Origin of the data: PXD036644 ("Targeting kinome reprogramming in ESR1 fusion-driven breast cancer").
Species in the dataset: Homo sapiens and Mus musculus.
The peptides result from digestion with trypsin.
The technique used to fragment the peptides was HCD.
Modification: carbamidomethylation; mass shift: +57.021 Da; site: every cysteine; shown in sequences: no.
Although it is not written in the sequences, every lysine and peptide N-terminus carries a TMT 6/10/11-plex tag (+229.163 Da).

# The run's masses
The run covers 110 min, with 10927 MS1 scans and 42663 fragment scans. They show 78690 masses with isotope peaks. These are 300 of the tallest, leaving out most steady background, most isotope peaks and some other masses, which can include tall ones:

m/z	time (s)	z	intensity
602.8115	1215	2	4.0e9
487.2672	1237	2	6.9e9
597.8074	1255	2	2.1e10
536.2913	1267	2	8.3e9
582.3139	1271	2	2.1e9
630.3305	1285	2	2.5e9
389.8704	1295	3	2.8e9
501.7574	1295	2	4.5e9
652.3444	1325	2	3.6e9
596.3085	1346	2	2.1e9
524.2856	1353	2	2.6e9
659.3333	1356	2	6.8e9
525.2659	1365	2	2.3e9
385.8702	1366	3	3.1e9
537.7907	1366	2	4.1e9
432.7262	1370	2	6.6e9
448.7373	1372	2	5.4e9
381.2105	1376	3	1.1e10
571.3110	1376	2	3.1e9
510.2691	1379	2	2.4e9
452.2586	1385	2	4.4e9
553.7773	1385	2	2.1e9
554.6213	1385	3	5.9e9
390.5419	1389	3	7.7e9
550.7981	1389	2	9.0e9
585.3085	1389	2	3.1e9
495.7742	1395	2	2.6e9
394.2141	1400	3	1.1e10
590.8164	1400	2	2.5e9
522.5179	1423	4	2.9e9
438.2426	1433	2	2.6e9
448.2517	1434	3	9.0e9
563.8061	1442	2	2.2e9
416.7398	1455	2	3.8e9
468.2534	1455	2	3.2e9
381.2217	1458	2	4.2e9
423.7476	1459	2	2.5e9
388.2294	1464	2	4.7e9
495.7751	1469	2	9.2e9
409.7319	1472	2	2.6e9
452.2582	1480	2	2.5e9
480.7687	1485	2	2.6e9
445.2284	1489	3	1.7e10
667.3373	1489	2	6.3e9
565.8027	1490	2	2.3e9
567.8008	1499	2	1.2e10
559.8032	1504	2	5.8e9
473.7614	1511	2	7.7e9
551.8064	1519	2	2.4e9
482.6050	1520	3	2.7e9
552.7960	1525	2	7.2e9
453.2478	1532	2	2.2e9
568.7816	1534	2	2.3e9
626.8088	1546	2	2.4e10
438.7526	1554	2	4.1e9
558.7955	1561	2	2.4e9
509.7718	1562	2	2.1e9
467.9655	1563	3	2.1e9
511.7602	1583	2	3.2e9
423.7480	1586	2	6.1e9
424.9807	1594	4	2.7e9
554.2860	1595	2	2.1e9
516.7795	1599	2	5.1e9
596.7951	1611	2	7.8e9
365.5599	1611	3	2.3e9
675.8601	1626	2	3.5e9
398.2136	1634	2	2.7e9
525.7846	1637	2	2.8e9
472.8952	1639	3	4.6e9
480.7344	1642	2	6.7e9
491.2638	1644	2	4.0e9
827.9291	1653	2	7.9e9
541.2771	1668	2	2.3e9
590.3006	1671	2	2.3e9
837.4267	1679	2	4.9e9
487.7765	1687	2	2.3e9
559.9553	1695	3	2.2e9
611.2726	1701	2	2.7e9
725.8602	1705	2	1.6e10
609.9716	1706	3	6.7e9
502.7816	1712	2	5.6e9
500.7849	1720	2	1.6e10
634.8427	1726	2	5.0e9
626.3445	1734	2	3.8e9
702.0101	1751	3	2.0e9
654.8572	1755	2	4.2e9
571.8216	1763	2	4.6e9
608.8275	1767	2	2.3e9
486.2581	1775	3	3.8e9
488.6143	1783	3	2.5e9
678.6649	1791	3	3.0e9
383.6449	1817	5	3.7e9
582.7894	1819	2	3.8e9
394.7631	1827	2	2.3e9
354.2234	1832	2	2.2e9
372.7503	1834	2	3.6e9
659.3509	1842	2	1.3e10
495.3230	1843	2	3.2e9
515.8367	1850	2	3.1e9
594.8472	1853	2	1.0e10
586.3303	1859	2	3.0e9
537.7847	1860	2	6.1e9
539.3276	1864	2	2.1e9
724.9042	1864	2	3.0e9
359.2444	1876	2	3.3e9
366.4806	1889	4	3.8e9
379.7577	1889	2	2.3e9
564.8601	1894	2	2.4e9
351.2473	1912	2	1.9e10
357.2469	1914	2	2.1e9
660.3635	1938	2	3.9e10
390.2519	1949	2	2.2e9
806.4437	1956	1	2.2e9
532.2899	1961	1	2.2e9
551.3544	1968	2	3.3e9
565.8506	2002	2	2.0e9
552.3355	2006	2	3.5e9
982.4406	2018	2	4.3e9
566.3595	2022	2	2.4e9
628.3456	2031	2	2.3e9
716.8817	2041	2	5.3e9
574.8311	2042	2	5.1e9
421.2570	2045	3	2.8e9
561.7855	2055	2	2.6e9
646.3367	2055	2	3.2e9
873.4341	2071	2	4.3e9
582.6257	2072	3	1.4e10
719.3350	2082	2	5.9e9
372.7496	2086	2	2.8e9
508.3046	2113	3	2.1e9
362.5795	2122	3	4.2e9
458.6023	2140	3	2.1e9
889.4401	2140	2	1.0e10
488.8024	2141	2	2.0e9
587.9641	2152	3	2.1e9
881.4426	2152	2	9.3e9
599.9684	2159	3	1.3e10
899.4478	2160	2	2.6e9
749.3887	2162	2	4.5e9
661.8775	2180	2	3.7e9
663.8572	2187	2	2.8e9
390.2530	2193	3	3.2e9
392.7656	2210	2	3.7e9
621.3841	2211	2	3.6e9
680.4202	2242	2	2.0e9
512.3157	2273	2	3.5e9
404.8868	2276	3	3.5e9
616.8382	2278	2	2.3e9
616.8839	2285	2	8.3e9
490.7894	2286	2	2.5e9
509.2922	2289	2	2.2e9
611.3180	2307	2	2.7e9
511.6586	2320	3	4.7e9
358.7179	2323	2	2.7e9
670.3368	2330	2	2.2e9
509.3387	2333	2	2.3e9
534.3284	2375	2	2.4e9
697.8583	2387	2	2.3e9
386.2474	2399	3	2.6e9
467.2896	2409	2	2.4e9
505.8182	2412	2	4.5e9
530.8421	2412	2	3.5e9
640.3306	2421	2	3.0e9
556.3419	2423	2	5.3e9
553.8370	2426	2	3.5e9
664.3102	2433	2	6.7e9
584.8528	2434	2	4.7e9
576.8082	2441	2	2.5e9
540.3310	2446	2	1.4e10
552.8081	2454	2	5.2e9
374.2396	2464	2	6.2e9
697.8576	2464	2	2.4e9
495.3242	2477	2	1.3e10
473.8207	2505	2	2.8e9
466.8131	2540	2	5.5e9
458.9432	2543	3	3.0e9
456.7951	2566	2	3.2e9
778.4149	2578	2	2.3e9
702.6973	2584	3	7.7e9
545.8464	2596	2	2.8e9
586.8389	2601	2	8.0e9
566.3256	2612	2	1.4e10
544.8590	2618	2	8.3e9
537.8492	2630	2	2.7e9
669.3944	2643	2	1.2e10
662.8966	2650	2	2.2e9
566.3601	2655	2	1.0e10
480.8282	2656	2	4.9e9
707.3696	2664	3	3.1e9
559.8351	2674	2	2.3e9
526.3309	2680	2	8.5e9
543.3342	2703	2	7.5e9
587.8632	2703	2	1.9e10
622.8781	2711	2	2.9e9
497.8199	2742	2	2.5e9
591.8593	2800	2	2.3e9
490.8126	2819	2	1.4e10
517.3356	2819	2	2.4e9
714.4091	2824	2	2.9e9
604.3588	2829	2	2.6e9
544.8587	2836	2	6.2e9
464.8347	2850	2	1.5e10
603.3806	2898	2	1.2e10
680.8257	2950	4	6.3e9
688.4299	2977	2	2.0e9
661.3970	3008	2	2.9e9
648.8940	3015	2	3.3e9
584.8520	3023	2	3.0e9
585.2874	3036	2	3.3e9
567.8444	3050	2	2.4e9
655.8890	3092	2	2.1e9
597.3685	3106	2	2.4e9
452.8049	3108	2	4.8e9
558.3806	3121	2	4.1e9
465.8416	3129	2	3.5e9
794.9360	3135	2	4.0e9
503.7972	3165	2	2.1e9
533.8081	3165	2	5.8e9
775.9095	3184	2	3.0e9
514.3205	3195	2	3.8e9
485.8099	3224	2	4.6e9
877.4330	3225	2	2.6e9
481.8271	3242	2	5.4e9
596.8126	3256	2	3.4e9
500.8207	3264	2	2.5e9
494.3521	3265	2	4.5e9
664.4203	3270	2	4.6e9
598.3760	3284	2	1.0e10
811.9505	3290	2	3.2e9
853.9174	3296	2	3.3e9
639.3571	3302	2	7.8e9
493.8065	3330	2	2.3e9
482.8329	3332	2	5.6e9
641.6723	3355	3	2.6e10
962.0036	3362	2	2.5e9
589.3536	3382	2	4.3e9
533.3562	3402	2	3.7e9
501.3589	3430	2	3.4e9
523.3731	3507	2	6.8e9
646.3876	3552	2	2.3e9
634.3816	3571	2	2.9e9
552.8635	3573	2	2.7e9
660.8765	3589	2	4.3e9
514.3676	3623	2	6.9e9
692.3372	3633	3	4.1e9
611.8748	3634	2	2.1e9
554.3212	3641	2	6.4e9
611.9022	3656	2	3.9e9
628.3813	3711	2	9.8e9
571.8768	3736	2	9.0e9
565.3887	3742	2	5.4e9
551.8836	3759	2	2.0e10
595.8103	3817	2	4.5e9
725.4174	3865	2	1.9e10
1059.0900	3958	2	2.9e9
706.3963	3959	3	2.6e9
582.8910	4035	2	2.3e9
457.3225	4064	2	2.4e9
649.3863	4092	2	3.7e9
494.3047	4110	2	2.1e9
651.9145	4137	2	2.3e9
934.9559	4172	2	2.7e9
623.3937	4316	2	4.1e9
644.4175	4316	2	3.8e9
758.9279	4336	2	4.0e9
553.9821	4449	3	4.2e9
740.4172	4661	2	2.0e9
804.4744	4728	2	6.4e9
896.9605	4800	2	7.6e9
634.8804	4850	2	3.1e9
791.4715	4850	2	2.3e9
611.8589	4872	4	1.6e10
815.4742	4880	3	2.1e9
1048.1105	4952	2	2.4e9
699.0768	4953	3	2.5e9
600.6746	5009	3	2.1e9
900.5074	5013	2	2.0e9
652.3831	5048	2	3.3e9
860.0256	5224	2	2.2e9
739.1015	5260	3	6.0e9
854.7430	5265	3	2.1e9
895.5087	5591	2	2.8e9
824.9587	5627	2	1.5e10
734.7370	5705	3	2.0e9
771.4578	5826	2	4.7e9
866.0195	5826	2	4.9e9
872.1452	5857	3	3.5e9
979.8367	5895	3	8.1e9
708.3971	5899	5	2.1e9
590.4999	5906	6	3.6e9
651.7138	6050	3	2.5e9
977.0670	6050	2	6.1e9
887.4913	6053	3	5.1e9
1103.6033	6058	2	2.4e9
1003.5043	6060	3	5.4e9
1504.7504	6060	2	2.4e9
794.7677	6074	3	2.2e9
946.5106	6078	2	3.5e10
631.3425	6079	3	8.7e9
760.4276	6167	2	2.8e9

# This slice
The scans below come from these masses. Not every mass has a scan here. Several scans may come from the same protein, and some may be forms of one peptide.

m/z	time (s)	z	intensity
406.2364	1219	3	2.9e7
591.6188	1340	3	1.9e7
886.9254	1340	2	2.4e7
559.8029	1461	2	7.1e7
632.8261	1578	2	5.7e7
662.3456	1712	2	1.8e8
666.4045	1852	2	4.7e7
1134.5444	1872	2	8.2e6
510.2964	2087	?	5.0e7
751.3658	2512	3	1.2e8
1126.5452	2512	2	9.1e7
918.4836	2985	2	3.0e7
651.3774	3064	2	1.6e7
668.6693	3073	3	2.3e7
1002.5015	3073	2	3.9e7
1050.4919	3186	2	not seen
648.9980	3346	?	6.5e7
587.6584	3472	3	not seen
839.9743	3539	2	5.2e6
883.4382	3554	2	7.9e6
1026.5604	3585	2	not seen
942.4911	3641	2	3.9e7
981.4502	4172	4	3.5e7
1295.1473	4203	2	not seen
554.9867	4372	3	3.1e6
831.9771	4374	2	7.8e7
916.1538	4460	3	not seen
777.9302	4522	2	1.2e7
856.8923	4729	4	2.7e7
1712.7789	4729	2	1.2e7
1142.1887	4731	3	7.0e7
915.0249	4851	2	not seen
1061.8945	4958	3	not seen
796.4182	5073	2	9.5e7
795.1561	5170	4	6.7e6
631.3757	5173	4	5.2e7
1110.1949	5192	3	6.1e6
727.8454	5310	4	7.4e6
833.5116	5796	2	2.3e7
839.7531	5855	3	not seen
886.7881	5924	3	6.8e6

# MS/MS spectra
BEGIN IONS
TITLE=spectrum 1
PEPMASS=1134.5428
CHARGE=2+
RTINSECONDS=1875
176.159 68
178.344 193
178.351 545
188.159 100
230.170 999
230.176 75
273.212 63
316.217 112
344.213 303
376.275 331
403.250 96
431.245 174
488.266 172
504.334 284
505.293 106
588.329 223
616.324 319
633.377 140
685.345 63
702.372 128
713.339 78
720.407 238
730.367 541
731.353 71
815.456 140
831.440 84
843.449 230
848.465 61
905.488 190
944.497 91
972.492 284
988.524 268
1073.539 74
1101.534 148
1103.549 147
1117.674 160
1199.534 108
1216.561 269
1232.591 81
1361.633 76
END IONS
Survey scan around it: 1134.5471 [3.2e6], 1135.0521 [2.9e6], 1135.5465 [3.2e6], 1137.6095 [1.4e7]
Fragment ions:
376.28,y1 +K
504.33,y2 +Q
633.38,y3 +E
720.41,y4 +S
848.47,y5 +Q
905.49,y6 +G
344.21,b1 +N
431.25,b2 +S
488.27,b3 +G
616.32,b4 +Q
730.37,b5 +N
843.45,b6 +L
972.49,b7 +E
1101.53,b8 +E
1216.56,b9 +D
831.44,y5-NH3
988.52,y7-CH4SO
1103.55,y8-CH4SO
1232.59,y9-CH4SO
1361.63,y10-CH4SO
713.34,b5-NH3
1199.53,b9-NH3
316.22,a1
403.25,a2
588.33,a4
702.37,a5
815.46,a6
944.50,a7
1073.54,a8
230.17,intact tag
Proposed peptides:
* NSGQNLEEDM(+15.99)GQSEQK (almost certain, 99%)
Source protein: GrpE protein homolog 1, mitochondrial (GRPEL1, Q9HAV7)

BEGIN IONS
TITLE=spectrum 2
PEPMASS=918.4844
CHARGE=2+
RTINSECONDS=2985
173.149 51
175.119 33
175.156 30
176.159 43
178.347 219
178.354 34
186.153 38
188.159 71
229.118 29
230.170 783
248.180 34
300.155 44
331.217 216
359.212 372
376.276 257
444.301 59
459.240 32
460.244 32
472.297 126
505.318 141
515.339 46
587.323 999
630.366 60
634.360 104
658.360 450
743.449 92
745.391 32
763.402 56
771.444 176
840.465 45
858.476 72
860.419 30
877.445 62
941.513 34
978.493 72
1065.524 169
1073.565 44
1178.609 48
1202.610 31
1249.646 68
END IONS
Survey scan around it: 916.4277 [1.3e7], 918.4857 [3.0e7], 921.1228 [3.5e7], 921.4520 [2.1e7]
Fragment ions:
376.28,y1 +K
505.32,y2 +E
634.36,y3 +E
763.40,y4 +E
877.45,y5 +N
978.49,y6 +T
1065.52,y7 +S
1178.61,y8 +I
1249.65,y9 +A
359.21,b1 +E
472.30,b2 +L
587.32,b3 +D
658.36,b4 +A
771.44,b5 +I
858.48,b6 +S
1073.57,b8 +TN
1202.61,b9 +E
745.39,y4-H2O
860.42,y5-NH3
840.47,b6-H2O
941.51,b7-H2O
331.22,a1
444.30,a2
630.37,a4
743.45,a5
229.12,internal LD
300.16,internal LDA
230.17,intact tag
Proposed peptides:
* ELDAISTNEEEK (almost certain, 99%)
Source protein: DNA primase small subunit (PRIM1, P49642)

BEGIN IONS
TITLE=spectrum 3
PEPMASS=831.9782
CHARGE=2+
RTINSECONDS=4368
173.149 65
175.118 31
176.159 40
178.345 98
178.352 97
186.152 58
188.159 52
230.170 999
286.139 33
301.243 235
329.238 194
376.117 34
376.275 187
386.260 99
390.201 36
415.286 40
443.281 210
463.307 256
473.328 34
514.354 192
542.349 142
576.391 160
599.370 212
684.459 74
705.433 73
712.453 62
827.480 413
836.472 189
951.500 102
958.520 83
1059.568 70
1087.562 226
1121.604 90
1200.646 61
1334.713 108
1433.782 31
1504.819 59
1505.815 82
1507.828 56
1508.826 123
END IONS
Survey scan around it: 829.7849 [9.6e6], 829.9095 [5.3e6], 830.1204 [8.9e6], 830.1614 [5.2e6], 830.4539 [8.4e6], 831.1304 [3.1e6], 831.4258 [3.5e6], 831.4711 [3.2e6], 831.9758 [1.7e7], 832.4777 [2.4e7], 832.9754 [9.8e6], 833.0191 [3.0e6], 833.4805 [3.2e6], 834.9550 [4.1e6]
Fragment ions:
376.28,y1 +K
463.31,y2 +S
576.39,y3 +I
705.43,y4 +E
836.47,y5 +M
951.50,y6 +D
1121.60,y8 +GI
1334.71,y11 +GGV
329.24,b1 +V
386.26,b2 +G
443.28,b3 +G
542.35,b4 +V
599.37,b5 +G
712.45,b6 +I
827.48,b7 +D
958.52,b8 +M
1087.56,b9 +E
1200.65,b10 +I
301.24,a1
415.29,a3
514.35,a4
684.46,a6
1059.57,a9
286.14,internal GID
376.12,internal DME
230.17,intact tag
Proposed peptides:
* VGGVGIDMEISK (almost certain, 99%)
Source protein: Dihydrolipoyl dehydrogenase, mitochondrial (DLD, P09622)

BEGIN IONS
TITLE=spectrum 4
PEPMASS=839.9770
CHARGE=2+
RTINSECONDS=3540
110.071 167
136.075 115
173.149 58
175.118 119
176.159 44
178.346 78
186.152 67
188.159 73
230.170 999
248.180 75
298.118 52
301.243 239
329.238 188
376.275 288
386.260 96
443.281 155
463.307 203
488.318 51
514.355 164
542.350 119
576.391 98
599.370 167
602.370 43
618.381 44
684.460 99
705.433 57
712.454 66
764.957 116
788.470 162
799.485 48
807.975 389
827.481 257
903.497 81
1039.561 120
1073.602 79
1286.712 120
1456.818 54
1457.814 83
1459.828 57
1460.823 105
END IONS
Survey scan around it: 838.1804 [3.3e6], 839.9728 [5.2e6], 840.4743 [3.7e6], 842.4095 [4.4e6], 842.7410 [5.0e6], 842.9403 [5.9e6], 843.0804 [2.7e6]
Against scan 3, the neutral mass is about 16.00 Da heavier. Shared peaks include that scan's b4, b5, b6, b7, y1, y2, y3 and y4.
Fragment ions:
376.28,y1 +K
463.31,y2 +S
576.39,y3 +I
705.43,y4 +E
329.24,b1 +V
386.26,b2 +G
443.28,b3 +G
542.35,b4 +V
599.37,b5 +G
712.45,b6 +I
827.48,b7 +D
788.47,y5-CH4SO
903.50,y6-CH4SO
1073.60,y8-CH4SO
1286.71,y11-CH4SO
1039.56,b9-CH4SO
301.24,a1
514.36,a4
684.46,a6
799.49,a7
807.98,precursor-CH4SO++
230.17,intact tag
Proposed peptides:
* VGGVGIDM(+15.99)EISK (almost certain, 99%)
Source protein: Dihydrolipoyl dehydrogenase, mitochondrial (DLD, P09622)

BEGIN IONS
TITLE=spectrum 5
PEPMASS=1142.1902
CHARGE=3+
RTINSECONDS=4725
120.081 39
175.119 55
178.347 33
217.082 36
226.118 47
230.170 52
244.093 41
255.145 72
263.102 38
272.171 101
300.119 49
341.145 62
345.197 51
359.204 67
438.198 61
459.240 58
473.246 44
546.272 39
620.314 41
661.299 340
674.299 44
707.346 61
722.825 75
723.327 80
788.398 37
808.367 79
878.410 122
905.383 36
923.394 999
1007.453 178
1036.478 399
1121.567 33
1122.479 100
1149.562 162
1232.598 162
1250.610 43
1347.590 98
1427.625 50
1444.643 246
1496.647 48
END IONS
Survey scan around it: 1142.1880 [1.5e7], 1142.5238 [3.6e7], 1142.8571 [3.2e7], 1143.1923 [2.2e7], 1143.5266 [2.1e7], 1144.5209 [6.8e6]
Fragment ions:
175.12,y1 +R
272.17,y2 +P
359.20,y3 +S
473.25,y4 +N
620.31,y5 +F
707.35,y6 +S
878.41,y8 +GN
1007.45,y9 +E
1122.48,y10 +D
1347.59,y12 +PQ
674.30,y12++
1444.64,y13 +P
722.83,y13++
345.20,b1 +D
459.24,b2 +N
546.27,b3 +S
661.30,b4 +D
808.37,b5 +F
923.39,b6 +D
1036.48,b7 +L
1149.56,b8 +L
1250.61,b9 +T
255.15,y2-NH3
1427.63,y13-NH3
905.38,b6-H2O
1232.60,b9-H2O
1121.57,a8
217.08,internal SE
226.12,internal PQ
244.09,internal NE
263.10,internal DF
341.15,internal NEP
438.20,internal NEPP
120.08,imm(F)
230.17,intact tag
723.33,y13++ isotope
Proposed peptides:
* DNSDFDLLTVSETANEPPQDEGNSFNSPR (almost certain, 99%)
Source protein: Eukaryotic translation initiation factor 3 subunit D (EIF3D, O15371)

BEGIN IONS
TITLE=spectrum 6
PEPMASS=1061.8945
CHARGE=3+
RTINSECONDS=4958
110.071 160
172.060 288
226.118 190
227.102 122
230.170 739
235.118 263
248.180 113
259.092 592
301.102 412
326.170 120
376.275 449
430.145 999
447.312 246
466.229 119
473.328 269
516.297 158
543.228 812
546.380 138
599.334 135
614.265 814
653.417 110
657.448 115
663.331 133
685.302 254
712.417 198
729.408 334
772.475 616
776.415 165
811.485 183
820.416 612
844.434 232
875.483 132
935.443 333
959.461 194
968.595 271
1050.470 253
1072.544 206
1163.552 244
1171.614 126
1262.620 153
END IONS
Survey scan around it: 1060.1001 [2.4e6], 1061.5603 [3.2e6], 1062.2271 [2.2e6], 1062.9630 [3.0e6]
Fragment ions:
376.28,y1 +K
447.31,y2 +A
546.38,y3 +V
772.48,y5 +PE
968.60,y7 +PV
516.30,b3 +NTA
663.33,b4 +M(+15.99)
776.42,b5 +L
875.48,b6 +V
599.33,b4-CH4SO
712.42,b5-CH4SO
811.49,b6-CH4SO
935.44,b15-NH3++
326.17,internal IDP
110.07,imm(H)
230.17,intact tag
Proposed peptides:
* NTAM(+15.99)LVCSTPQFPHGVIDPVPEVAK with an M+2 precursor (more likely than not, 80%)
* NTAM(+15.99)LVCSTPQ(+0.98)FPHGVIDPVPEVAK with an M+1 precursor (less likely, 10%)
Source protein: Sphingosine-1-phosphate lyase 1 (SGPL1, O95470)

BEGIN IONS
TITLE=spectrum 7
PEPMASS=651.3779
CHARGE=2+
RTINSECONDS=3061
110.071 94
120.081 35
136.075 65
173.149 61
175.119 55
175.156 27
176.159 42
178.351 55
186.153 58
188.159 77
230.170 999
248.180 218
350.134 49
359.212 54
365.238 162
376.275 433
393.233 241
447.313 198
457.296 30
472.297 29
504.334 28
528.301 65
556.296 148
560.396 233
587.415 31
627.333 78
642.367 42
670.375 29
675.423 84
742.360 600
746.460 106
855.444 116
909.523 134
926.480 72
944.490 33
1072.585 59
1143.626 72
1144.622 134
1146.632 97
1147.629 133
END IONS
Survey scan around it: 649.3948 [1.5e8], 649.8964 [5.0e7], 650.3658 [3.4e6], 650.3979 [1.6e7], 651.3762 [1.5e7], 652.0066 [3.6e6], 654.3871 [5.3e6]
Fragment ions:
376.28,y1 +K
447.31,y2 +A
560.40,y3 +I
675.42,y4 +D
746.46,y5 +A
909.52,y6 +Y
393.23,b1 +Y
556.30,b2 +Y
627.33,b3 +A
742.36,b4 +D
855.44,b5 +I
926.48,b6 +A
365.24,a1
528.30,a2
642.37,precursor-H2O++
350.13,internal YAD
136.08,imm(Y)
230.17,intact tag
Proposed peptides:
* YYADIAK (almost certain, 99%)
Source protein: Plexin-A1 (PLXNA1, Q9UIW2) (or a close relative)

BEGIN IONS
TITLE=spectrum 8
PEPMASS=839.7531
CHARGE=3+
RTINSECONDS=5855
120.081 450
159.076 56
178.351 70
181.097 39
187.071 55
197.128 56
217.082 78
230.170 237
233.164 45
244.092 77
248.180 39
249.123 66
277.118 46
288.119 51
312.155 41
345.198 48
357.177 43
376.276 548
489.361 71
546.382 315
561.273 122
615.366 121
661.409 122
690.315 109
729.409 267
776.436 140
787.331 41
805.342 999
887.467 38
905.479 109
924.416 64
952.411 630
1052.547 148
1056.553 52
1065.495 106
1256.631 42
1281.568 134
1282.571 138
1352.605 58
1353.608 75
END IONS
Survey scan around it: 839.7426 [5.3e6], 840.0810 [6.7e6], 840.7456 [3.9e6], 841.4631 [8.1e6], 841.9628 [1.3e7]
Fragment ions:
376.28,y1 +K
489.36,y2 +I
546.38,y3 +G
661.41,y4 +D
776.44,y5 +D
905.48,y6 +E
1052.55,y7 +F
345.20,b1 +D
561.27,b3 +SE
690.32,b4 +E
805.34,b5 +D
952.41,b6 +F
1065.50,b7 +L
1281.57,b9 +TD
1352.61,b10 +A
887.47,y6-H2O
787.33,b5-H2O
924.42,a6
159.08,internal DA-CO
187.07,internal DA
217.08,internal SE
249.12,internal FE-CO
277.12,internal FE
288.12,internal TDA
120.08,imm(F)
230.17,intact tag
1282.57,b9 isotope
1353.61,b10 isotope
Proposed peptides:
* DSEEDFLTDAIFEDDGIK (highly likely, 90%)
Source protein: Caspase-1 (Casp1, P29452, Mus musculus)

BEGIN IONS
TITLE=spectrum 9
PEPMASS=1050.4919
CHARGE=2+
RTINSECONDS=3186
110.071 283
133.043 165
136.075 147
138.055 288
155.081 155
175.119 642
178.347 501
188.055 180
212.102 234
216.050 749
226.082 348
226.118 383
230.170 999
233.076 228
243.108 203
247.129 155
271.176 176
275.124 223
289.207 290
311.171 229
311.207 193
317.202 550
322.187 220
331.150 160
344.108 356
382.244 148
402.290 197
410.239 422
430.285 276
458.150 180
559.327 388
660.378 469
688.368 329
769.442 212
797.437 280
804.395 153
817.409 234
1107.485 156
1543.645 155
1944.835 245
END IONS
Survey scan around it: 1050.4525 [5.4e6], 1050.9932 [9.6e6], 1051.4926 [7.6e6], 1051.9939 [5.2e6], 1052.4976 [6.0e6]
Fragment ions:
175.12,y1 +R
317.20,b1 +S
430.29,b2 +L
559.33,b3 +E
688.37,b4 +E
817.41,b5 +E
271.18,y2-NH3
289.21,a1
402.29,a2
660.38,a4
133.04,imm(C(cam))
230.17,intact tag
Proposed peptides:
* SLEEECESSLCTSALR (highly likely, 90%)
Source protein: Protein phosphatase 1 regulatory subunit 21 (PPP1R21, Q6ZMI0)

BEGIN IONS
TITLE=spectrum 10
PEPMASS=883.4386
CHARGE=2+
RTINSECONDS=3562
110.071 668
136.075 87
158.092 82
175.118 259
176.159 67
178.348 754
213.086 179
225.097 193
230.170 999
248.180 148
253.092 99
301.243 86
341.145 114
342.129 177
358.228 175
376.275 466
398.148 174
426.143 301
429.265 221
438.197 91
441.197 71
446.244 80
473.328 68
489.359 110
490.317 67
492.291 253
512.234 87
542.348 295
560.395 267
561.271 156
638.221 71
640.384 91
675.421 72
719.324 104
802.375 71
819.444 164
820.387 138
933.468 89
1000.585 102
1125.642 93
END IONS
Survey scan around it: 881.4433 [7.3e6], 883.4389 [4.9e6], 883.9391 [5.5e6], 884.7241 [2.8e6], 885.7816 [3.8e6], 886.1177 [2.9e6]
Fragment ions:
175.12,y1 +R
492.29,y4 +VAF
446.24,b2 +TD
561.27,b3 +N(+0.98)
820.39,b6 +TGT
933.47,b7 +L
158.09,y1-NH3
802.38,b6-H2O
230.17,intact tag
Proposed peptides:
* TDN(+0.98)TGTLPEDVAFR (highly likely, 85%)
Source protein: Acyl-coenzyme A diphosphatase NUDT19 (NUDT19, A8MXV4)

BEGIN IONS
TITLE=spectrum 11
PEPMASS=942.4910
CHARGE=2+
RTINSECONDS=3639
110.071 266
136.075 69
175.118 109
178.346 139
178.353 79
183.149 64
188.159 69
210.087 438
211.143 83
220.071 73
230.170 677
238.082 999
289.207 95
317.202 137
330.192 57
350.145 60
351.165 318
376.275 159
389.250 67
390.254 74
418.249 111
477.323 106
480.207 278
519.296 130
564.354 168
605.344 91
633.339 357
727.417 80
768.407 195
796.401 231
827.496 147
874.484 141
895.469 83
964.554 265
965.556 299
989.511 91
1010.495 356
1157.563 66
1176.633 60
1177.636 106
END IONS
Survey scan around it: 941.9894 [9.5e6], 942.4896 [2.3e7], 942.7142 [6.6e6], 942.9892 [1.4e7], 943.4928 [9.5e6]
Fragment ions:
376.28,y1 +K
477.32,y2 +T
564.35,y3 +S
727.42,y4 +Y
874.48,y5 +F
989.51,y6 +D
317.20,b1 +S
418.25,b2 +T
519.30,b3 +T
633.34,b4 +N
796.40,b5 +Y
895.47,b6 +V
1010.50,b7 +D
1157.56,b8 +F
289.21,a1
390.25,a2
605.34,a4
768.41,a5
480.21,internal TTNY
136.08,imm(Y)
230.17,intact tag
Proposed peptides:
* STTNYVDFYSTK (almost certain, 99%)
Source protein: Plakophilin-4 (PKP4, Q99569)

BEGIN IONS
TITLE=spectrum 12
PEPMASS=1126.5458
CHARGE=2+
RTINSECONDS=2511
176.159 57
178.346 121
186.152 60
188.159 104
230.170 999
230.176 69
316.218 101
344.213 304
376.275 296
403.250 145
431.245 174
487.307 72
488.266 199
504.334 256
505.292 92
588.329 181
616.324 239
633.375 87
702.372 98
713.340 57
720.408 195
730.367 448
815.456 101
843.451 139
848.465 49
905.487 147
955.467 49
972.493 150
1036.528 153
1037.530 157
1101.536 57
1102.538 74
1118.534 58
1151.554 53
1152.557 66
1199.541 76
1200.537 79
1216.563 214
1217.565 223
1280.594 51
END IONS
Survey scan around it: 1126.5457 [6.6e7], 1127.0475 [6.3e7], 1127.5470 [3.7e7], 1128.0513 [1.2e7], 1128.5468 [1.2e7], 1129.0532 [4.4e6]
Relative to scan 1, the neutral mass is about 15.99 Da lighter. Shared peaks include that scan's b8, b9, y1, y2, y3, y4, y5 and y6.
Fragment ions:
376.28,y1 +K
504.33,y2 +Q
633.38,y3 +E
720.41,y4 +S
848.47,y5 +Q
905.49,y6 +G
1036.53,y7 +M
1151.55,y8 +D
1280.59,y9 +E
344.21,b1 +N
431.25,b2 +S
488.27,b3 +G
616.32,b4 +Q
730.37,b5 +N
843.45,b6 +L
972.49,b7 +E
1101.54,b8 +E
1216.56,b9 +D
487.31,y2-NH3
713.34,b5-NH3
955.47,b7-NH3
1199.54,b9-NH3
316.22,a1
403.25,a2
588.33,a4
702.37,a5
815.46,a6
230.17,intact tag
1037.53,y7 isotope
1102.54,b8 isotope
1152.56,y8 isotope
1200.54,b9-NH3 isotope
1217.57,b9 isotope
Proposed peptides:
* NSGQNLEEDMGQSEQK (almost certain, 99%)
Source protein: GrpE protein homolog 1, mitochondrial (GRPEL1, Q9HAV7)

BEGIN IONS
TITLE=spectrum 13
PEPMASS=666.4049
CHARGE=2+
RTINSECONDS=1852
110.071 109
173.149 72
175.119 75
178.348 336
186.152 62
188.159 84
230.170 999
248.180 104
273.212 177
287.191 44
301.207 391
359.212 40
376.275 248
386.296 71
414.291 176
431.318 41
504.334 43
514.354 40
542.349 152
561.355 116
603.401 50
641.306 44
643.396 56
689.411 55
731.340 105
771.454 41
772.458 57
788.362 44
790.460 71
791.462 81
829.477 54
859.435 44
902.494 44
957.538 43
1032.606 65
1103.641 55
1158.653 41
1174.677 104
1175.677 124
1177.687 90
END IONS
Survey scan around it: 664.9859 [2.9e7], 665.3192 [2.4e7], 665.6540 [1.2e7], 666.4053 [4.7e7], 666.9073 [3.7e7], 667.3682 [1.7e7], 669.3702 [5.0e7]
Fragment ions:
376.28,y1 +K
504.33,y2 +Q
561.36,y3 +G
689.41,y4 +Q
790.46,y5 +T
301.21,b1 +A
414.29,b2 +L
542.35,b3 +Q
643.40,b4 +T
771.45,b5 +Q
273.21,a1
386.30,a2
514.35,a3
230.17,intact tag
Proposed peptides:
* ALQTQGQK (almost certain, 99%)
Source protein: Ribonucleoprotein PTB-binding 1 (RAVER1, Q8IY67)

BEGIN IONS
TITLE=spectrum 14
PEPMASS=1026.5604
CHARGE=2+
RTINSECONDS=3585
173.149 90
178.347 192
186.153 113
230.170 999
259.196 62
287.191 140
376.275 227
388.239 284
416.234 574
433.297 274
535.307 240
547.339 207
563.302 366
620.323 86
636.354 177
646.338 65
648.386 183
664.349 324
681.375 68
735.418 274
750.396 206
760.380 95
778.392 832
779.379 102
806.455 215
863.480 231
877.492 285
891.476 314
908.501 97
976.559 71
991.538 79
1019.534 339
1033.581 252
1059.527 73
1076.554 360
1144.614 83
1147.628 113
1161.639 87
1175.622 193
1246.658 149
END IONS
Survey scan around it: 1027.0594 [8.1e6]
Fragment ions:
376.28,y1 +K
433.30,y2 +G
547.34,y3 +N
648.39,y4 +T
735.42,y5 +S
806.46,y6 +A
877.49,y7 +A
976.56,y8 +V
1033.58,y9 +G
1161.64,y10 +Q
287.19,b1 +G
416.23,b2 +E
563.30,b3 +F
664.35,b4 +T
778.39,b5 +N
891.48,b6 +L
1019.53,b7 +Q
1076.55,b8 +G
1175.62,b9 +V
1246.66,b10 +A
1144.61,y10-NH3
646.34,b4-H2O
760.38,b5-H2O
1059.53,b8-NH3
259.20,a1
388.24,a2
535.31,a3
636.35,a4
750.40,a5
863.48,a6
991.54,a7
1147.63,a9
230.17,intact tag
Proposed peptides:
* GEFTNLQGVAASTNGK (almost certain, 99%)
Source protein: Tripartite motif-containing protein 2 (TRIM2, Q9C040)

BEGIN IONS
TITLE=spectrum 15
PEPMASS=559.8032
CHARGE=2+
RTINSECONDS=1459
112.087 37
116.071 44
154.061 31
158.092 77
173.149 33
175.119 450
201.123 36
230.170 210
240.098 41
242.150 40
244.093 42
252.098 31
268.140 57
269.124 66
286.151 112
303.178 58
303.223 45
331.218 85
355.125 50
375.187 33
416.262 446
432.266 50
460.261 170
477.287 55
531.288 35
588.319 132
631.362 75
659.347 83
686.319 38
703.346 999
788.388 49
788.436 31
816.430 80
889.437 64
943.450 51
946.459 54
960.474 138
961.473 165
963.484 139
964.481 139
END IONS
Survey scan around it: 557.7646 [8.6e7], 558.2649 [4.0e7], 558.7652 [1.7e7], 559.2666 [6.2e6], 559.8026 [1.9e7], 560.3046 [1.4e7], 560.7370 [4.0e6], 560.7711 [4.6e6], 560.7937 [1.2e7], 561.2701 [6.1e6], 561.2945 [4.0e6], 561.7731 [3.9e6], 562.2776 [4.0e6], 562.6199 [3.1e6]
Fragment ions:
175.12,y1 +R
303.18,y2 +Q
416.26,y3 +I
531.29,y4 +D
659.35,y5 +Q
788.39,y6 +E
331.22,b1 +T
460.26,b2 +E
588.32,b3 +Q
703.35,b4 +D
816.43,b5 +I
158.09,y1-NH3
286.15,y2-NH3
686.32,b4-NH3
303.22,a1
432.27,a2
788.44,a5
242.15,internal IQ
244.09,internal QD
112.09,imm(R-NH3)
230.17,intact tag
Proposed peptides:
* TEQDIQR (almost certain, 99%)
Source protein: Protein CLEC16A (CLEC16A, Q2KHT3)

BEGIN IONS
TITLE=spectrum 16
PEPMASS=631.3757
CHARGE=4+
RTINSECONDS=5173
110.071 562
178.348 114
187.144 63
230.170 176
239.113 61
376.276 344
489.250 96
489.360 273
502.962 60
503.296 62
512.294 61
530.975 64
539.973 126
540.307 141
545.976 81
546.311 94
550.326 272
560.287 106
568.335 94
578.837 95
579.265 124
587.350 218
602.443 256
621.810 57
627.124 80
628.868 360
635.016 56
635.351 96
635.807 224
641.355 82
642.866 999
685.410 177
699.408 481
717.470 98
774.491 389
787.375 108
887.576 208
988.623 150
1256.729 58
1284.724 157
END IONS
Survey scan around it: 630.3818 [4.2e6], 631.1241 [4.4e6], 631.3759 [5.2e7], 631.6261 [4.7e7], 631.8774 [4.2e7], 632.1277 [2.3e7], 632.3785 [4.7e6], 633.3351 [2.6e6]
Fragment ions:
376.28,y1 +K
489.36,y2 +L
602.44,y3 +L
717.47,y4 +D
774.49,y5 +G
887.58,y6 +L
988.62,y7 +T
550.33,b8++
578.84,b9++ +G
1284.72,b10 +Q
642.87,b10++
699.41,b11++ +L
512.29,b12+++ +H
545.98,b13+++ +T
1256.73,a10
627.12,precursor-NH3++++
239.11,internal HT
110.07,imm(H)
230.17,intact tag
546.31,b13+++ isotope
Proposed peptides:
* LFRPVAADGQLHTLGDLLK (almost certain, 99%)
Source protein: Autophagy protein 5 (ATG5, Q9H1Y0)

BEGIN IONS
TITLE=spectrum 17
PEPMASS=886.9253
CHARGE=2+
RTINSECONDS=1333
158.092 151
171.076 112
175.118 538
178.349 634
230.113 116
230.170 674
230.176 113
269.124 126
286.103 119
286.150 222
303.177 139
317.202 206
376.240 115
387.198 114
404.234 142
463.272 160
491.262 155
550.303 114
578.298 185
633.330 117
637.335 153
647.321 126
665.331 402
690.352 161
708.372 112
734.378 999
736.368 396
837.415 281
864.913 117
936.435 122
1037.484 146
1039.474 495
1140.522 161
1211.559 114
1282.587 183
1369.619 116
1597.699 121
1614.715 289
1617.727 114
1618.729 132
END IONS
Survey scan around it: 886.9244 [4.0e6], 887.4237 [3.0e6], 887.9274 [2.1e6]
Fragment ions:
175.12,y1 +R
303.18,y2 +Q
633.33,y6
734.38,y7 +T
936.44,y9 +SD
1037.48,y10 +T
317.20,b1 +S
404.23,b2 +S
491.26,b3 +S
578.30,b4 +S
665.33,b5 +S
736.37,b6 +A
837.42,b7 +T
1039.47,b9 +SD
1140.52,b10 +T
1211.56,b11 +A
1282.59,b12 +A
1369.62,b13 +S
158.09,y1-NH3
286.15,y2-NH3
387.20,y3-NH3
647.32,b5-H2O
376.24,a2
463.27,a3
550.30,a4
637.34,a5
708.37,a6
230.11,internal TQ
230.17,intact tag
Proposed peptides:
* SSSSSATSDTAASTQR (almost certain, 99%)
Source protein: RNA-binding protein 15 (Rbm15, Q0VBL3, Mus musculus)

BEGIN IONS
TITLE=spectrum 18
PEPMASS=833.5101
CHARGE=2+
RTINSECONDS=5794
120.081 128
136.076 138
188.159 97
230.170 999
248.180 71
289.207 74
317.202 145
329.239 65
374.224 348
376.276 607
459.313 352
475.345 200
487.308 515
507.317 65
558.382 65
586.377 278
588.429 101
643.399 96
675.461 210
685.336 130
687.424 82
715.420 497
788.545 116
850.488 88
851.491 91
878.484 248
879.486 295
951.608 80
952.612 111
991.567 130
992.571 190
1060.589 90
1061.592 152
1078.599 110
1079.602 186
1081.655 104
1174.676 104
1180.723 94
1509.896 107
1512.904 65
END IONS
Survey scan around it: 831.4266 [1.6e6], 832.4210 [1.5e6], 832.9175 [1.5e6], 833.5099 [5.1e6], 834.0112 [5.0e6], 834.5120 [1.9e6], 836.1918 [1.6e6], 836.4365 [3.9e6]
Fragment ions:
376.28,y1 +K
475.35,y2 +V
588.43,y3 +L
675.46,y4 +S
788.55,y5 +L
951.61,y6 +Y
317.20,b1 +S
374.22,b2 +G
487.31,b3 +I
586.38,b4 +V
715.42,b5 +E
878.48,b6 +Y
991.57,b7 +L
1078.60,b8 +S
1060.59,b8-H2O
289.21,a1
459.31,a3
558.38,a4
687.42,a5
850.49,a6
136.08,imm(Y)
230.17,intact tag
851.49,a6 isotope
Proposed peptides:
* SGIVEYLSLVK (almost certain, 99%)
Source protein: DNA primase small subunit (PRIM1, P49642)

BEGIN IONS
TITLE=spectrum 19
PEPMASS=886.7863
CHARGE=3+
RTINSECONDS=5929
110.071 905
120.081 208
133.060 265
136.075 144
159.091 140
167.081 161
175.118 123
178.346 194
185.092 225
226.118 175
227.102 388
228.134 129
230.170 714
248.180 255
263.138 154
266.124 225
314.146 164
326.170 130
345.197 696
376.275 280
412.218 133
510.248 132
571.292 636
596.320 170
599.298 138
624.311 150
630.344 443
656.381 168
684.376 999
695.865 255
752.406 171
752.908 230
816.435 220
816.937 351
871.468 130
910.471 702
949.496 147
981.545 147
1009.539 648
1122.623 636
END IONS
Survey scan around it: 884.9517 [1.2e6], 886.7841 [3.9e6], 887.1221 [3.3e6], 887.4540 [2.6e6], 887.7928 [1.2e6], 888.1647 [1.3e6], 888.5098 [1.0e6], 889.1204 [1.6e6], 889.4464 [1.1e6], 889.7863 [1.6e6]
Fragment ions:
133.06,y1 +N
345.20,b1 +D
571.29,b3 +PE
684.38,b4 +L
910.47,b6 +PE
1009.54,b7 +V
1122.62,b8 +I
630.34,b9++ +H
695.87,b10++ +M
752.41,b11++ +L
816.44,b12++ +Q
314.15,y3-H2O
656.38,a4
981.55,a7
167.08,internal PS-H2O
185.09,internal PS
227.10,internal PE
228.13,internal VQ
266.12,internal QH
326.17,internal PEV
412.22,internal PSVQ
510.25,internal HMLQ
110.07,imm(H)
120.08,imm(F)
230.17,intact tag
752.91,b11++ isotope
816.94,b12++ isotope
Proposed peptides:
* DPELPEVIHMLQHQFPSVQAN (almost certain, 99%)
Source protein: Plakophilin-4 (PKP4, Q99569)

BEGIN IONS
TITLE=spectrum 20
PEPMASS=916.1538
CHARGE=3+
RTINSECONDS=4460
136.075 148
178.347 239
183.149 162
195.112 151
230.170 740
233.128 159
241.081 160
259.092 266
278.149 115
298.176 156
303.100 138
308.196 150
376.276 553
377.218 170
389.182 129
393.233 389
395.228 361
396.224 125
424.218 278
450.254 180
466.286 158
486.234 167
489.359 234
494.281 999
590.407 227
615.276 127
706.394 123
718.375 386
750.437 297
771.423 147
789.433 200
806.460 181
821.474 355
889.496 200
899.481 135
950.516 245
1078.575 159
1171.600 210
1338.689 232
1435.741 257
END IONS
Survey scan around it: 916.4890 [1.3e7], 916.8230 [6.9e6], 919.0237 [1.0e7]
Fragment ions:
376.28,y1 +K
489.36,y2 +L
590.41,y3 +T
750.44,y4 +C
821.47,y5 +A
950.52,y6 +E
1078.58,y7 +Q
1338.69,y9 +PY
1435.74,y10 +P
718.38,y10++
393.23,b1 +Y
494.28,b2 +T
789.43,b5 +PPT
771.42,b5-H2O
899.48,b6-H2O
466.29,a2
195.11,internal PP
298.18,internal PIS
308.20,internal PPI
389.18,internal PYQ
395.23,internal PPIS
424.22,internal PPTQ
486.23,internal PPYQ
615.28,internal PPYQE
136.08,imm(Y)
230.17,intact tag
Proposed peptides:
* YTPPTQPPISPPYQEACTLK (almost certain, 99%)
Source protein: tRNA (cytidine(32)/guanosine(34)-2'-O)-methyltransferase (FTSJ1, Q9UET6)

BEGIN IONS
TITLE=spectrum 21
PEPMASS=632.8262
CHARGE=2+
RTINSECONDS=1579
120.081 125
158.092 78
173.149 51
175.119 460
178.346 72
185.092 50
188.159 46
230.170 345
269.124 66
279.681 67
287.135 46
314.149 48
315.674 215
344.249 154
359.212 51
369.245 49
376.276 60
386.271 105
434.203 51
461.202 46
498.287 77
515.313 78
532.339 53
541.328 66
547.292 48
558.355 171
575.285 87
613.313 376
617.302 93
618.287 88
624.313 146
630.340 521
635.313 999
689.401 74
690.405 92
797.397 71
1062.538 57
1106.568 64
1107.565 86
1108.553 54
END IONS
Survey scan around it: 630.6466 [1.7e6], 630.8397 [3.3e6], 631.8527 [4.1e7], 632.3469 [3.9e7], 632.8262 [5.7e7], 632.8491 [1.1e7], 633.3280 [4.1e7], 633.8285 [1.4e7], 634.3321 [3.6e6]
Fragment ions:
175.12,y1 +R
635.31,y5
386.27,b1 +R
515.31,b2 +E
630.34,b3 +D
158.09,y1-NH3
287.14,y2-NH3
434.20,y3-NH3
617.30,y5-H2O
618.29,y5-NH3
498.29,b2-NH3
613.31,b3-NH3
797.40,b5-NH3
624.31,precursor-NH3++
185.09,internal PS
461.20,internal PSFE
120.08,imm(F)
230.17,intact tag
Proposed peptides:
* REDPSFER (almost certain, 98%)
Source protein: SAFB-like transcription modulator (SLTM, Q9NWH9)

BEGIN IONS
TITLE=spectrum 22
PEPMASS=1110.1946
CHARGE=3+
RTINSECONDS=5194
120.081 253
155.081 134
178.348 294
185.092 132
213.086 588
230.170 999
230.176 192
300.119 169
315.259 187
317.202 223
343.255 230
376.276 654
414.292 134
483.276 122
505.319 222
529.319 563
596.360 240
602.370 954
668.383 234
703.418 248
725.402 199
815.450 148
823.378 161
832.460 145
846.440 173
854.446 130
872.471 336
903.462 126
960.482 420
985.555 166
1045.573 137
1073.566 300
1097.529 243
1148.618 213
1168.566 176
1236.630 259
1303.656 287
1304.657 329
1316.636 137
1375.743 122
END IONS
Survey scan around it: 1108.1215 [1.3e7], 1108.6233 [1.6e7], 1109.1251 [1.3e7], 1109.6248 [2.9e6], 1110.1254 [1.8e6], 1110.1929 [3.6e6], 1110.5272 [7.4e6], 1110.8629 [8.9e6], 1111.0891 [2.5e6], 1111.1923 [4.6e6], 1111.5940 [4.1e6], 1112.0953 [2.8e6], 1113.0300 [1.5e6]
Fragment ions:
376.28,y1 +K
505.32,y2 +E
602.37,y3 +P
703.42,y4 +T
832.46,y5 +E
1303.66,y10
317.20,b1 +S
823.38,b5
483.28,b3-H3PO4
596.36,b4-H3PO4
725.40,b5-H3PO4
854.45,b6-H3PO4
1097.53,b9-H3PO4
1168.57,b10-H3PO4
155.08,internal PG
185.09,internal SP
213.09,internal PD
300.12,internal SPD
120.08,imm(F)
230.17,intact tag
1304.66,y10 isotope
Proposed peptides:
* SPS(+79.97)LEEGADAFISSPDIPGTSEETPEK (highly likely, 90%)
Source protein: Large neutral amino acids transporter small subunit 3 (Slc43a1, Q8BSM7, Mus musculus)

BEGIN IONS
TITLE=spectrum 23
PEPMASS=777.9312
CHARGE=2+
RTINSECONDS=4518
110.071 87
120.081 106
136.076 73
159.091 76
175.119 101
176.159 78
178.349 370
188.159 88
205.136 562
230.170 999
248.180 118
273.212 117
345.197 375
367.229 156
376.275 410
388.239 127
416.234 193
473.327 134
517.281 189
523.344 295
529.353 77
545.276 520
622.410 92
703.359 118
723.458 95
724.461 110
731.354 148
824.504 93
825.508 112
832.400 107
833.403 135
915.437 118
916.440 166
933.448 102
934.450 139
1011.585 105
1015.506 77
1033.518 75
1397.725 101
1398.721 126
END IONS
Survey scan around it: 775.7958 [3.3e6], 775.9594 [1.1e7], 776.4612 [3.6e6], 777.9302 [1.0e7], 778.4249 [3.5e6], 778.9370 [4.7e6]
Fragment ions:
376.28,y1 +K
523.34,y2 +F
622.41,y3 +V
723.46,y4 +T
824.50,y5 +T
345.20,b1 +D
416.23,b2 +A
545.28,b3 +E
731.35,b4 +W
832.40,b5 +T
933.45,b6 +T
915.44,b6-H2O
388.24,a2
517.28,a3
703.36,a4
120.08,imm(F)
159.09,imm(W)
230.17,intact tag
Proposed peptides:
* DAEWTTVFK (almost certain, 99%)
Source protein: Splicing regulator ARVCF (ARVCF, O00192)

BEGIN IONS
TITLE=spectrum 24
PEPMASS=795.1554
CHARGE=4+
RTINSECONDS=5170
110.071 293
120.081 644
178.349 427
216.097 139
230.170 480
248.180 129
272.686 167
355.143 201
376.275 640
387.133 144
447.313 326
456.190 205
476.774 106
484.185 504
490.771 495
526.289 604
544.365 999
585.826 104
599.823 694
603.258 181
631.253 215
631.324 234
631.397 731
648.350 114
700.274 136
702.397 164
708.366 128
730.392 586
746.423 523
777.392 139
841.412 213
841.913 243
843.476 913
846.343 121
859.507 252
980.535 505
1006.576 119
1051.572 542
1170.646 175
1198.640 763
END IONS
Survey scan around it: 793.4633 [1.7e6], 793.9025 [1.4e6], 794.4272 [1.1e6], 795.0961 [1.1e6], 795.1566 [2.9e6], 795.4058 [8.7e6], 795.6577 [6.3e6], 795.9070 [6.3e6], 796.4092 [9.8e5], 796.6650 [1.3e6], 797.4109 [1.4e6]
Fragment ions:
376.28,y1 +K
447.31,y2 +A
544.37,y3 +P
272.69,y3++
631.40,y4 +S
746.42,y5 +D
859.51,y6 +L
1006.58,y7 +F
631.32,b4
730.39,b5 +V
843.48,b6 +L
980.54,b7 +H
490.77,b7++
1051.57,b8 +A
526.29,b8++
1198.64,b9 +F
599.82,b9++
648.35,b10++ +P
841.41,b13++ +PCE
702.40,a5
1170.65,a9
216.10,internal NT
355.14,internal PPC
387.13,internal PCE
484.19,internal PPCE
631.25,internal PPCEF
110.07,imm(H)
120.08,imm(F)
230.17,intact tag
841.91,b13++ isotope
Proposed peptides:
* ENTGVLHAFPPCEFSQQFLDSPAK (almost certain, 99%)
Source protein: RNA-binding protein 15 (Rbm15, Q0VBL3, Mus musculus)

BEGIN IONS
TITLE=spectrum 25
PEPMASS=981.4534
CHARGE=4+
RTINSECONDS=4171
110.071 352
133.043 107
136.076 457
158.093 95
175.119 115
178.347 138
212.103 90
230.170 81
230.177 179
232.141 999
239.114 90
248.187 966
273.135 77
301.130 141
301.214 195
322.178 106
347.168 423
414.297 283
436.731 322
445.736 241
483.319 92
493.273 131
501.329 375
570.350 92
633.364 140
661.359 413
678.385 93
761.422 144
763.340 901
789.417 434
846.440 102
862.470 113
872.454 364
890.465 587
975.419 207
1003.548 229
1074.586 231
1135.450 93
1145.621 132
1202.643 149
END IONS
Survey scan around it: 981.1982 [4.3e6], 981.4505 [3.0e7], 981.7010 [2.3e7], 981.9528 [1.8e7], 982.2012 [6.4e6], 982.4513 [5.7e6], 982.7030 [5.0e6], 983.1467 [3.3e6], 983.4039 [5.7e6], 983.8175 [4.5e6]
Fragment ions: none
Proposed peptides: none found

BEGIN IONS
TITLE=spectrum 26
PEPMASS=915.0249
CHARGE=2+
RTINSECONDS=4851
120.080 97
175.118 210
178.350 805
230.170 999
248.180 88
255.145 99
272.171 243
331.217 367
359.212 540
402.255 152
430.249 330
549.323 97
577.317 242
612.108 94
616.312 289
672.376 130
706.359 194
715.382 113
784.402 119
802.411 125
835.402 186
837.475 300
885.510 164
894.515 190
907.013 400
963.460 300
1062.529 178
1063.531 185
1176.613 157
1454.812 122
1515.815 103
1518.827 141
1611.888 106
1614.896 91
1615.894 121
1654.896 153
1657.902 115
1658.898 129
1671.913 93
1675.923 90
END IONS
Fragment ions:
175.12,y1 +R
272.17,y2 +P
359.21,b1 +E
430.25,b2 +A
577.32,b3 +F
706.36,b4 +E
835.40,b5 +E
963.46,b7 +AG
1062.53,b8 +V
255.15,y2-NH3
331.22,a1
402.26,a2
549.32,a3
120.08,imm(F)
230.17,intact tag
1063.53,b8 isotope
Proposed peptides:
* EAFEEAGVLLLRPR (almost certain, 99%)
Source protein: Acyl-coenzyme A diphosphatase NUDT19 (NUDT19, A8MXV4)

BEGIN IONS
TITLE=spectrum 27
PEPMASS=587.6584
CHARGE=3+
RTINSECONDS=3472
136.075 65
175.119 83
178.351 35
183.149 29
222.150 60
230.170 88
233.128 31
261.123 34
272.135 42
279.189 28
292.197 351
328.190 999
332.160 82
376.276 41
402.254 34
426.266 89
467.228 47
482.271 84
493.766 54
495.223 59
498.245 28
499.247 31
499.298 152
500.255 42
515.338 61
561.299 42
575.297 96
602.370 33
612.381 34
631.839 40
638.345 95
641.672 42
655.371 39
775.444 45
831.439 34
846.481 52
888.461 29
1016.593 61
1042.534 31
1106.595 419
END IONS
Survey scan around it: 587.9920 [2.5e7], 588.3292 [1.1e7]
Fragment ions:
175.12,y1 +R
499.30,y4 +PLN
612.38,y5 +I
775.44,y6 +Y
846.48,y7 +A
1106.60,y9 +PY
222.15,b2++ +GR
655.37,b4 +PD
328.19,b4++
493.77,b7++ +PYA
575.30,b8++ +Y
631.84,b9++ +I
272.14,y2-NH3
482.27,y4-NH3
426.27,b2-NH3
638.35,b4-NH3
233.13,internal PY-CO
261.12,internal PY
332.16,internal PYA
495.22,internal PYAY
136.08,imm(Y)
230.17,intact tag
Proposed peptides:
* GRPDPYAYIPLNR (almost certain, 99%)
Source protein: RRP12-like protein (RRP12, Q5JTH9)

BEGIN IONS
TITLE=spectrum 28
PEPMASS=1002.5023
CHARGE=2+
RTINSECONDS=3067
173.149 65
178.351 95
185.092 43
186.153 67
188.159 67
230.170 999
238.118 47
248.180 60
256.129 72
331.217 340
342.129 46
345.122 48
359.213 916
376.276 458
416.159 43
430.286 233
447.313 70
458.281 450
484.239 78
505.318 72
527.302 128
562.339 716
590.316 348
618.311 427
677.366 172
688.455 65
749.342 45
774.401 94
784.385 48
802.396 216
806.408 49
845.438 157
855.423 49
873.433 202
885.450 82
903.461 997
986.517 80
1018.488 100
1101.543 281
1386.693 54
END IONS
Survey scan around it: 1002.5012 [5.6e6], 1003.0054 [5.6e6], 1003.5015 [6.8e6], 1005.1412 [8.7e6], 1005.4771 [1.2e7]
Fragment ions:
376.28,y1 +K
505.32,y2 +E
562.34,y3 +G
677.37,y4 +D
806.41,y5 +E
903.46,y6 +P
1018.49,y7 +D
1386.69,y11
359.21,b1 +E
458.28,b2 +V
618.31,b3 +C
802.40,b5 +PS
873.43,b6 +A
986.52,b7 +I
1101.54,b8 +D
885.45,y6-H2O
784.39,b5-H2O
855.42,b6-H2O
331.22,a1
430.29,a2
590.32,a3
774.40,a5
845.44,a6
185.09,internal PS
238.12,internal PSA-H2O
256.13,internal PSA
342.13,internal DPE
345.12,internal CPS
416.16,internal CPSA
484.24,internal PSAID
230.17,intact tag
Proposed peptides:
* EVCPSAIDPEDGEK (almost certain, 99%)
Source protein: Autophagy protein 5 (ATG5, Q9H1Y0)

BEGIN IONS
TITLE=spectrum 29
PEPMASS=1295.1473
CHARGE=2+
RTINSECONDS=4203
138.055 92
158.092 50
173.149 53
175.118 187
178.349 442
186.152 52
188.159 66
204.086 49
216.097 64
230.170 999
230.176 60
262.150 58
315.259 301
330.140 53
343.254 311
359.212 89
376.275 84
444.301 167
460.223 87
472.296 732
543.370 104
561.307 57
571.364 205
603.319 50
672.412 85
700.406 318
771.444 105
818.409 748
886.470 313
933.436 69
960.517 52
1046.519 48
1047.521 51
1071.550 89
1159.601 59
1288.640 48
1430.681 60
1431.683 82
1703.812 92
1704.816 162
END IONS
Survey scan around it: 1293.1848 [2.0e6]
Fragment ions:
175.12,y1 +R
262.15,y2 +S
603.32,y5 +NLN
818.41,y7 +SQ
933.44,y8 +D
1046.52,y9 +L
1159.60,y10 +I
1288.64,y11 +E
1703.81,y15
343.25,b1 +I
472.30,b2 +E
571.36,b3 +V
700.41,b4 +E
771.44,b5 +A
886.47,b6 +D
1071.55,b8 +GQ
1430.68,b11 +TEE
158.09,y1-NH3
315.26,a1
444.30,a2
543.37,a3
672.41,a4
216.10,internal SQ
330.14,internal SQN
230.17,intact tag
1047.52,y9 isotope
1431.68,b11 isotope
1704.82,y15 isotope
Proposed peptides:
* IEVEADGQTEEILDSQNLNSR (almost certain, 99%)
Source protein: Eukaryotic translation initiation factor 4 gamma 3 (EIF4G3, O43432)

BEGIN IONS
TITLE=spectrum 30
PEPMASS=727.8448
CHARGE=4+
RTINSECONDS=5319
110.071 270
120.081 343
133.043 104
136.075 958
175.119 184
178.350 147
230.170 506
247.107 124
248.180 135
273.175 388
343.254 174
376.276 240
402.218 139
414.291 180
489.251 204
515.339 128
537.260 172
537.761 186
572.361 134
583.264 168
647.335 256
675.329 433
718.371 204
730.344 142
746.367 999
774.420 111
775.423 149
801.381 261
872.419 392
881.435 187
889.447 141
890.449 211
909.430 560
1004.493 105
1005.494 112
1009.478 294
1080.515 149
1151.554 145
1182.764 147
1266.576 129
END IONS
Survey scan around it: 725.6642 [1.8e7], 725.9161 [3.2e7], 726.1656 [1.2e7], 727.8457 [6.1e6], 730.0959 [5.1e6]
Fragment ions:
175.12,y1 +R
730.34,y5
801.38,y6 +A
872.42,y7 +A
1009.48,y8 +H
1080.52,y9 +A
1151.55,y10 +A
1266.58,y11 +D
402.22,b2 +GD
489.25,b3 +S
675.33,b4 +W
746.37,b5 +A
909.43,b6 +Y
647.34,a4
718.37,a5
881.44,a6
110.07,imm(H)
136.08,imm(Y)
230.17,intact tag
Proposed peptides:
* GDSWAYIQYESLDAAHAAWTHMR (almost certain, 99%)
Source protein: RNA-binding protein 15 (Rbm15, Q0VBL3, Mus musculus)

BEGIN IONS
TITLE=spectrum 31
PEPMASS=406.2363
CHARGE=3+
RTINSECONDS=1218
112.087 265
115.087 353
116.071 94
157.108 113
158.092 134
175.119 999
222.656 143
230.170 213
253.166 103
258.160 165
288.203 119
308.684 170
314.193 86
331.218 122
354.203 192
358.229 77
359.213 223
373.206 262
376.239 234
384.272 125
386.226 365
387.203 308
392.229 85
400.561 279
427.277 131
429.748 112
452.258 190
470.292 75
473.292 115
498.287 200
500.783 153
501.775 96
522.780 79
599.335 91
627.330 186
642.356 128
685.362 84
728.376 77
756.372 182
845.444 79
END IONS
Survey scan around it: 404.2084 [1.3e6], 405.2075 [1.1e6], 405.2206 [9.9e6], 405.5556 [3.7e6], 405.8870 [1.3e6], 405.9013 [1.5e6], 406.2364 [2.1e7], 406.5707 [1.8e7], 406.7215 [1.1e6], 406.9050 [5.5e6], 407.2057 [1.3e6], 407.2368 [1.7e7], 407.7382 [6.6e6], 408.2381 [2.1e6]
Fragment ions:
175.12,y1 +R
331.22,y2 +R
222.66,y3++ +L
429.75,y6++ +REE
359.21,b1 +E
258.16,b2++ +R
387.20,b4++ +EE
157.11,y1-H2O
158.09,y1-NH3
314.19,y2-NH3
427.28,y3-NH3
685.36,y5-NH3
498.29,b2-NH3
627.33,b3-NH3
756.37,b4-NH3
400.56,precursor-NH3+++
112.09,imm(R-NH3)
230.17,intact tag
Proposed peptides:
* EREELRR (highly likely, 95%)
Source protein: SAFB-like transcription modulator (SLTM, Q9NWH9) (or a close relative)

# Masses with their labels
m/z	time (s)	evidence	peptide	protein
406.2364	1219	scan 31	EREELRR	SLTM (or a close relative)
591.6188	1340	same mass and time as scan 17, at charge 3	SSSSSATSDTAASTQR	Rbm15
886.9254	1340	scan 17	SSSSSATSDTAASTQR	Rbm15
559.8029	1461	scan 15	TEQDIQR	CLEC16A
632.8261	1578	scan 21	REDPSFER	SLTM
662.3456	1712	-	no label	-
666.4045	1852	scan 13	ALQTQGQK	RAVER1
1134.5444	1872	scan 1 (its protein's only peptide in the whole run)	NSGQNLEEDM(+15.99)GQSEQK	GRPEL1 (rests on one peptide)
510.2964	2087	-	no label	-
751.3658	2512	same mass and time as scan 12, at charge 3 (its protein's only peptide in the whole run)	NSGQNLEEDMGQSEQK	GRPEL1 (rests on one peptide)
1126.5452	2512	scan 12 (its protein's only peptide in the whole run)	NSGQNLEEDMGQSEQK	GRPEL1 (rests on one peptide)
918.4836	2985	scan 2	ELDAISTNEEEK	PRIM1
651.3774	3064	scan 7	YYADIAK	PLXNA1 (or a close relative)
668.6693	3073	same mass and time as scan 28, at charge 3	EVCPSAIDPEDGEK	ATG5
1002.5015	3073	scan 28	EVCPSAIDPEDGEK	ATG5
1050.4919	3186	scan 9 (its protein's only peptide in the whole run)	SLEEECESSLCTSALR	PPP1R21 (rests on one peptide)
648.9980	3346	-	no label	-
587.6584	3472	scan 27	GRPDPYAYIPLNR	RRP12
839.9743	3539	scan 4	VGGVGIDM(+15.99)EISK	DLD
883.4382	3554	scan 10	TDN(+0.98)TGTLPEDVAFR	NUDT19
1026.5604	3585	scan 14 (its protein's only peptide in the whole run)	GEFTNLQGVAASTNGK	TRIM2 (rests on one peptide)
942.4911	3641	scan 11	STTNYVDFYSTK	PKP4
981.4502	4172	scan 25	no label	-
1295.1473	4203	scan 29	IEVEADGQTEEILDSQNLNSR	EIF4G3
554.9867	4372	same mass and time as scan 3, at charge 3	VGGVGIDMEISK	DLD
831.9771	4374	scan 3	VGGVGIDMEISK	DLD
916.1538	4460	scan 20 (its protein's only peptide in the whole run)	YTPPTQPPISPPYQEACTLK	FTSJ1 (rests on one peptide)
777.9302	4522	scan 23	DAEWTTVFK	ARVCF
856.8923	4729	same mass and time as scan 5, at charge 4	DNSDFDLLTVSETANEPPQDEGNSFNSPR	EIF3D
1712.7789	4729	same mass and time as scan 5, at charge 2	DNSDFDLLTVSETANEPPQDEGNSFNSPR	EIF3D
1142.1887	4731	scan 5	DNSDFDLLTVSETANEPPQDEGNSFNSPR	EIF3D
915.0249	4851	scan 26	EAFEEAGVLLLRPR	NUDT19
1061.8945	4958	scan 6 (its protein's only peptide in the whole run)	NTAM(+15.99)LVCSTPQFPHGVIDPVPEVAK with an M+2 precursor (uncertain)	SGPL1 (rests on one peptide)
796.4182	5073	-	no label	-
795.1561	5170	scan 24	ENTGVLHAFPPCEFSQQFLDSPAK	Rbm15
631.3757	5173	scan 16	LFRPVAADGQLHTLGDLLK	ATG5
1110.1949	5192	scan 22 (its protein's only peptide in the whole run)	SPS(+79.97)LEEGADAFISSPDIPGTSEETPEK	Slc43a1 (rests on one peptide)
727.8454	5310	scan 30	GDSWAYIQYESLDAAHAAWTHMR	Rbm15
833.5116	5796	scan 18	SGIVEYLSLVK	PRIM1
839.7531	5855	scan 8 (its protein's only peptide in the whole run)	DSEEDFLTDAIFEDDGIK	Casp1 (rests on one peptide)
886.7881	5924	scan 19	DPELPEVIHMLQHQFPSVQAN	PKP4

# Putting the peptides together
- Scans 2 and 18: 2 peptides of DNA primase small subunit (PRIM1, P49642). These scans cover residues 183-193 and 356-367 of its 420 residues.
- Scans 10 and 26: 2 peptides of Acyl-coenzyme A diphosphatase NUDT19 (NUDT19, A8MXV4). These scans cover residues 112-125 and 131-144 of its 375 residues.
- Scans 11 and 19: 2 peptides of Plakophilin-4 (PKP4, Q99569). These scans cover residues 527-547 and 1164-1175 of its 1192 residues.
- Scans 16 and 28: 2 peptides of Autophagy protein 5 (ATG5, Q9H1Y0). These scans cover residues 202-234 of its 275 residues.
- Scans 17, 24 and 30: 3 peptides of RNA-binding protein 15 (Rbm15, Q0VBL3, Mus musculus). These scans cover residues 488-510, 872-887 and 916-939 of its 962 residues.
- Scans 21 and 31: 2 peptides of SAFB-like transcription modulator (SLTM, Q9NWH9). These scans cover residues 705-711 and 811-818 of its 1034 residues. 1 of the peptides could also come from a close relative.